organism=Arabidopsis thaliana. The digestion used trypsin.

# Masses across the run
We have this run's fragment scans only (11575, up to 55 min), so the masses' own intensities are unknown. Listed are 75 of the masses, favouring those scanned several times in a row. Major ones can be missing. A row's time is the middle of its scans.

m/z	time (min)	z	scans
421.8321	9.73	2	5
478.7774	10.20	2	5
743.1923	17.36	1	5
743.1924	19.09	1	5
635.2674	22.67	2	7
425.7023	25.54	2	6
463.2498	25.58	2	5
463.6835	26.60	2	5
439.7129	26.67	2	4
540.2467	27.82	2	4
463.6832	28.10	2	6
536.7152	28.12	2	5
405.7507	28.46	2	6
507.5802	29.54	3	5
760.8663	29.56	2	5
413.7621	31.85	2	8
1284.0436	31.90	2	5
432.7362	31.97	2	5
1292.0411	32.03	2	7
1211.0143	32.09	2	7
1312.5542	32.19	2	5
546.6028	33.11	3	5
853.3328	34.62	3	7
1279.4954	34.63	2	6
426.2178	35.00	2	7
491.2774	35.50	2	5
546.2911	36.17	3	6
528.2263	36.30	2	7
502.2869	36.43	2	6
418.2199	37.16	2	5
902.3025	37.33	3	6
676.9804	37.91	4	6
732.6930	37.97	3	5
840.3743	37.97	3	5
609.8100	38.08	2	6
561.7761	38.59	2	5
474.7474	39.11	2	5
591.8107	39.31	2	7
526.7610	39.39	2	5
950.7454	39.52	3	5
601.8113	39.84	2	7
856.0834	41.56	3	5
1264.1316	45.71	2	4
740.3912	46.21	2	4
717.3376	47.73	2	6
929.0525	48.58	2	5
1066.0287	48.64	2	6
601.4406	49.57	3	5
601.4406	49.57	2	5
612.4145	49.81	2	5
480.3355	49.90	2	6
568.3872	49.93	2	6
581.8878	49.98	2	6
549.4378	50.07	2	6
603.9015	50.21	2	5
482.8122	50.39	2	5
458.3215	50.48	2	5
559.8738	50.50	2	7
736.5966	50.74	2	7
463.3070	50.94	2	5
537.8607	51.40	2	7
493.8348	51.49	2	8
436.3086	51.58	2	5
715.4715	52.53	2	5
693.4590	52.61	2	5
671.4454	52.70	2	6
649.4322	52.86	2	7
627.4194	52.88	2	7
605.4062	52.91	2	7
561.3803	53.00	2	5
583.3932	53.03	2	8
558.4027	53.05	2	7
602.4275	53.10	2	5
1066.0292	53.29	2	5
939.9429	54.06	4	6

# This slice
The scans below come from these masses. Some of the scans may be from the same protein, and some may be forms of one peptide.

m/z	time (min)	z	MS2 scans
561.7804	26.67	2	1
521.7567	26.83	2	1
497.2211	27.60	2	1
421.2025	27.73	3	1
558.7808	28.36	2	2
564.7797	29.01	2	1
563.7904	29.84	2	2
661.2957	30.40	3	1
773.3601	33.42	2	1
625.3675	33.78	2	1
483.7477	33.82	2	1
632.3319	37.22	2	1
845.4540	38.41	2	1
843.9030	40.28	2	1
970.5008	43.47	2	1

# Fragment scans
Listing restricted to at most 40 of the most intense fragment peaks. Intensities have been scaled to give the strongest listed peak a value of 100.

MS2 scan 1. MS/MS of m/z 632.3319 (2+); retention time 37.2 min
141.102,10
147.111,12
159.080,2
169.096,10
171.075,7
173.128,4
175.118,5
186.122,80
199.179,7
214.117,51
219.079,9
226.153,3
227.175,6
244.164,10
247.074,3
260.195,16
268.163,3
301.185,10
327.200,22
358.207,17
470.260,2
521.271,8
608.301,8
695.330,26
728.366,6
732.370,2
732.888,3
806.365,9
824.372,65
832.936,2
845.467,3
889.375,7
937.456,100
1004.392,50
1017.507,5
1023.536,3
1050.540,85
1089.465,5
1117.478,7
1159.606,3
Match: NVIIESSYGGPK (almost certain, 99%)
Interpreted peaks:
937.456	y9
1050.540	y10
186.122	a2
824.372	y8
214.117	b2
695.330	y7
327.200	b3
358.207	y4
147.111	y1
301.185	y3
244.164	y2
806.365	y8-H2O
521.271	y5
608.301	y6
199.179	int II-CO
227.175	int II
226.153	y2-H2O

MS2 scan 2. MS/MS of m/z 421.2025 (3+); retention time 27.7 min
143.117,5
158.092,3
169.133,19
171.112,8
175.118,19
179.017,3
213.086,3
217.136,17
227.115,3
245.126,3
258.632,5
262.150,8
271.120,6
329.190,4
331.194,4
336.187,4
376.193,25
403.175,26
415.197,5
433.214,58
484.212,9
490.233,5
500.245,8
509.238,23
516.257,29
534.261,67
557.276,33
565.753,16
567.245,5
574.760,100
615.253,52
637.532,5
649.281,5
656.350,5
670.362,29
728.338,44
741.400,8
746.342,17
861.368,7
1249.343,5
Match: IMRDPDTGNSR (almost certain, 99%)
Interpreted peaks:
574.760	y10++
534.261	y5
433.214	y4
728.338	b6
516.257	b4
403.175	int MRD
376.193	y3
509.238	y9++
175.118	y1
217.136	a2
746.342	y7
565.753	y10-H2O++
484.212	int RDPD
262.150	y2
861.368	y8
415.197	b7++
258.632	b4++
245.126	y2-NH3
213.086	int DP
158.092	y1-NH3

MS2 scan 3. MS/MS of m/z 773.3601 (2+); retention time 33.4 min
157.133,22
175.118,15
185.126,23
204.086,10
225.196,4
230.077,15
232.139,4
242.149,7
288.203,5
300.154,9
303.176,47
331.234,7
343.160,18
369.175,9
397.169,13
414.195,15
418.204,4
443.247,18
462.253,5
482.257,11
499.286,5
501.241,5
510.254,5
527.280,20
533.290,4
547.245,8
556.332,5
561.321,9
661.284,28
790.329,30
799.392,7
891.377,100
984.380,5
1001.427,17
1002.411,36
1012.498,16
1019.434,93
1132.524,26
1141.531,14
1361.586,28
Match: ALDNLQTENEDQR (almost certain, 99%)
Interpreted peaks:
891.377	y7
1019.434	y8
303.176	y2
1002.411	y8-NH3
790.329	y6
661.284	y5
1361.586	y11
1132.524	y9
185.126	b2
157.133	a2
527.280	b5
343.160	int LDN
1001.427	y8-H2O
175.118	y1
414.195	b4
230.077	int DN
397.169	b4-NH3
300.154	b3
547.245	y4
242.149	int LQ
510.254	b5-NH3
499.286	a5
418.204	y3

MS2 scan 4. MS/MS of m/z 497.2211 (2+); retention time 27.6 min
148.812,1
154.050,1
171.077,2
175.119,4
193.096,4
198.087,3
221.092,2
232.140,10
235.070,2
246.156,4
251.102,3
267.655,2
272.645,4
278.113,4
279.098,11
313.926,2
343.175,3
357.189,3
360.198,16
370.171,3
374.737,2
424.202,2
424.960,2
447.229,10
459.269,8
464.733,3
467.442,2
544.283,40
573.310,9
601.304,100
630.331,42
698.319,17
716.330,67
Match: GGYDGPSQGR (almost certain, 99%)
Interpreted peaks:
601.304	y6
716.330	y7
544.283	y5
698.319	y7-H2O
360.198	y3
279.098	int YD
232.140	y2
447.229	y4
175.119	y1
193.096	int GY-CO
278.113	b3
272.645	y5++
343.175	y3-NH3
370.171	int GPSQ
251.102	int YD-CO
221.092	int GY

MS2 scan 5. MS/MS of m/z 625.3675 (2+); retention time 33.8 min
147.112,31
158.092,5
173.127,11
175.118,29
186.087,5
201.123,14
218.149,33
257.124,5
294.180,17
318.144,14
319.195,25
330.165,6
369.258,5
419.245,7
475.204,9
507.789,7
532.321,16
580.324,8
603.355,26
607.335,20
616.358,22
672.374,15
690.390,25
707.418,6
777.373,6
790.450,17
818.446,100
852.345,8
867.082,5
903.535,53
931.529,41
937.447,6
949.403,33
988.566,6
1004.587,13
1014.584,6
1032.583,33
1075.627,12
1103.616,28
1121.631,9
Match: RVIYASQITAK (almost certain, 99%)
Interpreted peaks:
818.446	b7
903.535	a8
931.529	b8
1032.583	b9
218.149	y2
147.112	y1
1103.616	b10
603.355	b5
319.195	y3
690.390	b6
616.358	p-H2O++
790.450	a7
532.321	b4
672.374	b6-H2O
201.123	y2-NH3
1004.587	a9
507.789	b9-H2O++
369.258	b3

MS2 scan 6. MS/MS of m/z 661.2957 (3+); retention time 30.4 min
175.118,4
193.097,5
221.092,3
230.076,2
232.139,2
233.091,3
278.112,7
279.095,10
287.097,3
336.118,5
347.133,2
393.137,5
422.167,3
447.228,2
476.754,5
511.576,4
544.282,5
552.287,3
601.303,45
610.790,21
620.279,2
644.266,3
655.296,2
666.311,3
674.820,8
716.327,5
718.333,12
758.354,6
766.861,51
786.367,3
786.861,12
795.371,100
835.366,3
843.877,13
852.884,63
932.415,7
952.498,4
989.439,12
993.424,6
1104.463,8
Relative to scan 4, this peptide measures about 988.44 Da heavier. The peaks in common include scan 4's b3, y1, y2, y4, y5, y6 and y7. Shifted by that mass, divided by the ion's charge: scan 4's y5++ to 766.861 (y15++ here).
Match: GGYDGPSQGR(me)GGYDGPSQGR (highly likely, 85%)
Interpreted peaks:
795.371	y16++
852.884	y17++
766.861	y15++
601.303	y6
610.790	y12++
843.877	y17-H2O++
989.439	b10
718.333	y14++
786.861	y16-NH3++
279.095	int YD
674.820	y13++
278.112	b3
758.354	y15-NH3++
393.137	b4
716.327	y7
544.282	y5
193.097	int GY-CO
336.118	int GYD
175.118	y1
666.311	y13-NH3++
221.092	int GY
786.367	y16-H2O++
447.228	y4
655.296	p-H2O+++
232.139	y2

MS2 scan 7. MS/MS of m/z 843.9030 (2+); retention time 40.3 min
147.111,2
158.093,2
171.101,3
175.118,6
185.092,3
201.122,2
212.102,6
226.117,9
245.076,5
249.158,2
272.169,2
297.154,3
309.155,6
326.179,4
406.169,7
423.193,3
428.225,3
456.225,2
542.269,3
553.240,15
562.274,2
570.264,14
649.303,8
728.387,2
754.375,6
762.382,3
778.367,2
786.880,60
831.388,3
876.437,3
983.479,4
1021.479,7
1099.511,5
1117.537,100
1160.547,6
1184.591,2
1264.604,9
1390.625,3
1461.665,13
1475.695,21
Match: no peptide assigned

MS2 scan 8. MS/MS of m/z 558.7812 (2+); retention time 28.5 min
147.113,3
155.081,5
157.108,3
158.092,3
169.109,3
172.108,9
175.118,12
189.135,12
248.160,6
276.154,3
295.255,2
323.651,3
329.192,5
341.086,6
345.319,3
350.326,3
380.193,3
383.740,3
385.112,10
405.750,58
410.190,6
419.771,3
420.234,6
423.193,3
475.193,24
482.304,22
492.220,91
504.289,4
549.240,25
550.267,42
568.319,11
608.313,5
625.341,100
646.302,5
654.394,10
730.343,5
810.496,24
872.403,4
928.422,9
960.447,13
Match: RGYDGPPQGR(me) (highly likely, 90%)
Interpreted peaks:
625.341	y6
492.220	b4
550.267	p-NH3++
549.240	b5
475.193	b4-NH3
960.447	y9
189.135	y1
568.319	y5
928.422	b9
172.108	y1-NH3
155.081	int GP
646.302	b6
608.313	y6-NH3
380.193	int GPPQ
323.651	b6++
276.154	y5-NH3++

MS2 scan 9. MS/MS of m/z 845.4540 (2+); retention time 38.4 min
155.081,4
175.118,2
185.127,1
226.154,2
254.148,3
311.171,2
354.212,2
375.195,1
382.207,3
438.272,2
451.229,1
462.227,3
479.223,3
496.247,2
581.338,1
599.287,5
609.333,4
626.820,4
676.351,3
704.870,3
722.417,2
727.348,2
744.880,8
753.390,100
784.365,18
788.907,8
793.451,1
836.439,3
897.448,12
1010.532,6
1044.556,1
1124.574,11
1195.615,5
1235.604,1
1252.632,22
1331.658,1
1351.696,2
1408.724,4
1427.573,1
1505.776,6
Match: IAPGVGANLLGQHSAER (almost certain, 99%)
Interpreted peaks:
753.390	y15++
1252.632	y12
784.365	y7
897.448	y8
1124.574	y10
744.880	y15-NH3++
788.907	y16++
1505.776	y15
1010.532	y9
1195.615	y11
599.287	y5
155.081	int PG
626.820	y12++
1408.724	y14
836.439	p-H2O++
704.870	y14++
462.227	y4
254.148	int PGV
382.207	int PGVGA
676.351	y13++
727.348	y6
175.118	y1
496.247	int PGVGAN
1351.696	y13
311.171	int PGVG
438.272	b5
375.195	y3
185.127	b2
793.451	b9
1235.604	y12-NH3

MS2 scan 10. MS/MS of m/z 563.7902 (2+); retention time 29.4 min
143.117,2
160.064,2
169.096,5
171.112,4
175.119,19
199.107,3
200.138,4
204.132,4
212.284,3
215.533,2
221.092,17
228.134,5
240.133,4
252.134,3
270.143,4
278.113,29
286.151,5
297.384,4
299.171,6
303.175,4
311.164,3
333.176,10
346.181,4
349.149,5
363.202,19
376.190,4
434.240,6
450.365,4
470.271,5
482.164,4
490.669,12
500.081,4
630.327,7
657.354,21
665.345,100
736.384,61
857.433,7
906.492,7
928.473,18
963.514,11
Match: YGGIAPAGHQR (almost certain, 99%)
Interpreted peaks:
665.345	y6
736.384	y7
278.113	b3
175.119	y1
221.092	b2
963.514	y10
333.176	y6++
630.327	b7
906.492	y9
299.171	int GGIA
228.134	int GGI
169.096	int AP
286.151	y2-NH3
171.112	int GI
240.133	int APA
303.175	y2
143.117	int GI-CO

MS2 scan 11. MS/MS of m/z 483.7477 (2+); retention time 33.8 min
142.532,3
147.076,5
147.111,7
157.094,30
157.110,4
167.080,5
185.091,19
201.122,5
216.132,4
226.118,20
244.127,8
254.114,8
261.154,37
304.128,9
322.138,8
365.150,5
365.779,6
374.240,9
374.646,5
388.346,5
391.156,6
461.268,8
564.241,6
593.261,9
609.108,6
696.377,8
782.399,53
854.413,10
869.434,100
Match: PSSSFSINK (almost certain, 99%)
Interpreted peaks:
869.434	y8
782.399	y7
261.154	y2
157.094	a2
185.091	b2
374.240	y3
304.128	int SSF-H2O
593.261	b6
244.127	a3
461.268	y4
322.138	int SSF
254.114	b3-H2O
147.111	y1
201.122	int SI
167.080	b2-H2O

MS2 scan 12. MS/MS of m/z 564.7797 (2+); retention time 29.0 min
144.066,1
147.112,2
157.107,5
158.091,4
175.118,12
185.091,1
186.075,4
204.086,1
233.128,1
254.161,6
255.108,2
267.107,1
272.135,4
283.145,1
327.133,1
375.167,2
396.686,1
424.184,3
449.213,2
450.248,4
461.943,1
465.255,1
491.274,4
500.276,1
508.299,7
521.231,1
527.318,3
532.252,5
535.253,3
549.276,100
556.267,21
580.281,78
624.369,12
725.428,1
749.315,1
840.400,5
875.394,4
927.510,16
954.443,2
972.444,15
Match: RPGPGDPYNR (almost certain, 99%)
Interpreted peaks:
549.276	y4
580.281	b6
556.267	p-NH3++
972.444	y9
175.118	y1
254.161	b2
157.107	y1-H2O
532.252	y4-NH3
840.400	b8
875.394	y8
272.135	y2-NH3
158.091	y1-NH3
424.184	int PGPGD
954.443	b9
375.167	int PYN
521.231	int PGPGDP
465.255	b5
233.128	b5++

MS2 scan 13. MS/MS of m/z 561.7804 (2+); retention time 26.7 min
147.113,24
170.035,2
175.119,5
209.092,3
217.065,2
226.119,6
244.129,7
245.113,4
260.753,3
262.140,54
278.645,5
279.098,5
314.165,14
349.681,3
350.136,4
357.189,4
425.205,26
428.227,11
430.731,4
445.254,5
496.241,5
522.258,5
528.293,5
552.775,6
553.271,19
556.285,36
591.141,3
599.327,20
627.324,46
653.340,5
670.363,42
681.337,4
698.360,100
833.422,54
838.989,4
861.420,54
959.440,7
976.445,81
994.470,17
Match: RAEAQAAYDK (almost certain, 99%)
Interpreted peaks:
698.360	b7
976.445	b9
861.420	b8
262.140	y2
627.324	b6
670.363	a7
556.285	b5
425.205	y3
147.113	y1
599.327	a6
553.271	p-NH3++
314.165	b6++
428.227	b4
244.129	y2-H2O
552.775	p-H2O++
279.098	int YD
496.241	y4
278.645	b5++
528.293	a5
357.189	b3
350.136	int AYD
681.337	b7-NH3
245.113	y2-NH3
349.681	b7++

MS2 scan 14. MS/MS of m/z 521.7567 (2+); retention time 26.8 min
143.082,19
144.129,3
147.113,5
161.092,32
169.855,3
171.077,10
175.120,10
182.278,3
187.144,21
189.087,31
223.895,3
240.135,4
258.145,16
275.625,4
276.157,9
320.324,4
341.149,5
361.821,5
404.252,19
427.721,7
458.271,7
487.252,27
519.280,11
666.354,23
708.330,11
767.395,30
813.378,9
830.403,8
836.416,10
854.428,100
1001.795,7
Match: STSTFDKEK (almost certain, 99%)
Interpreted peaks:
854.428	y7
161.092	a2
189.087	b2
767.395	y6
666.354	y5
404.252	y3
258.145	y2-H2O
519.280	y4
171.077	b2-H2O
836.416	y7-H2O
276.157	y2
427.721	y7++
147.113	y1

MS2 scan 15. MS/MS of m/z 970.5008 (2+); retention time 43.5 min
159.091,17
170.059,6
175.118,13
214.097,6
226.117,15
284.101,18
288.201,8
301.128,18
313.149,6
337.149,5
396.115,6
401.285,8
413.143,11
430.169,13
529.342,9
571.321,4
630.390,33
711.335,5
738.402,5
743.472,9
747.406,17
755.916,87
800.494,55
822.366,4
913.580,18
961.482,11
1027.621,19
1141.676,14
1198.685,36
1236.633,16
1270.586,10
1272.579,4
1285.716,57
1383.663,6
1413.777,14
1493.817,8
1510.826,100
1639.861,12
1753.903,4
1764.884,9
Match: WNEPQSGNNLGITQLLR (almost certain, 99%)
Interpreted peaks:
1510.826	y14
755.916	y14++
1285.716	y12
800.494	y7
1198.685	y11
630.390	y5
1027.621	y9
913.580	y8
284.101	b2-NH3
301.128	b2
159.091	imm W
747.406	y14-NH3++
226.117	int PQ
1413.777	y13
430.169	b3
175.118	y1
1639.861	y15
413.143	b3-NH3
529.342	y4
743.472	y6
401.285	y3
288.201	y2
313.149	int PQS
1753.903	y16

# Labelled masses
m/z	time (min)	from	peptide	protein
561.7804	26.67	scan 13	RAEAQAAYDK	At4g22670
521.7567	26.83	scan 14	STSTFDKEK	a variant or close relative of At3g13860
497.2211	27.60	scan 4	GGYDGPSQGR	DNA/RNA-binding protein Alba-like domain-containing protein (A0A654EPD5)
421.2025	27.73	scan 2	IMRDPDTGNSR	Splicing factor 3B subunit 4 (A0A7G2E980)
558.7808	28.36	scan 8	RGYDGPPQGR(me)	DNA/RNA-binding protein Alba-like domain-containing protein (A0A654EPD5)
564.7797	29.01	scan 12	RPGPGDPYNR	Uncharacterized protein (A0A654FD35)
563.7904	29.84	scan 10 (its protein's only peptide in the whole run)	YGGIAPAGHQR	CSN5A (rests on one peptide)
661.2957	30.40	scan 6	GGYDGPSQGR(me)GGYDGPSQGR	DNA/RNA-binding protein Alba-like domain-containing protein (A0A654EPD5)
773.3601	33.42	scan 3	ALDNLQTENEDQR	At3g13860
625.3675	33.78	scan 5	RVIYASQITAK	LOS1
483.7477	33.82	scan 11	PSSSFSINK	ALY3
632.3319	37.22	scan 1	NVIIESSYGGPK	At3g13860
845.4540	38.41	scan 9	IAPGVGANLLGQHSAER	a variant or close relative of Splicing factor 3B subunit 4 (A0A7G2E980)
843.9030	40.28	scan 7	unknown	-
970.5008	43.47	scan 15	WNEPQSGNNLGITQLLR	Uncharacterized protein (A0A654FD35)

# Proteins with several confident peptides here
- Scans 1, 3 and 14: 3 peptides of Chaperonin CPN60-like 2, mitochondrial (At3g13860, Q93ZM7) or of its close relatives.
- Scans 2 and 9: 2 peptides of Splicing factor 3B subunit 4 (AT9943_LOCUS7050, A0A7G2E980) or of its close relatives.
- Scans 4, 6 and 8: 3 peptides of DNA/RNA-binding protein Alba-like domain-containing protein (AN1_LOCUS6637, A0A654EPD5). These scans cover residues 266-295 of its 350 residues.
- Scans 12 and 15: 2 peptides of Uncharacterized protein (At3g45630, A0A654FD35). These scans cover residues 939-955 and 976-985 of its 989 residues.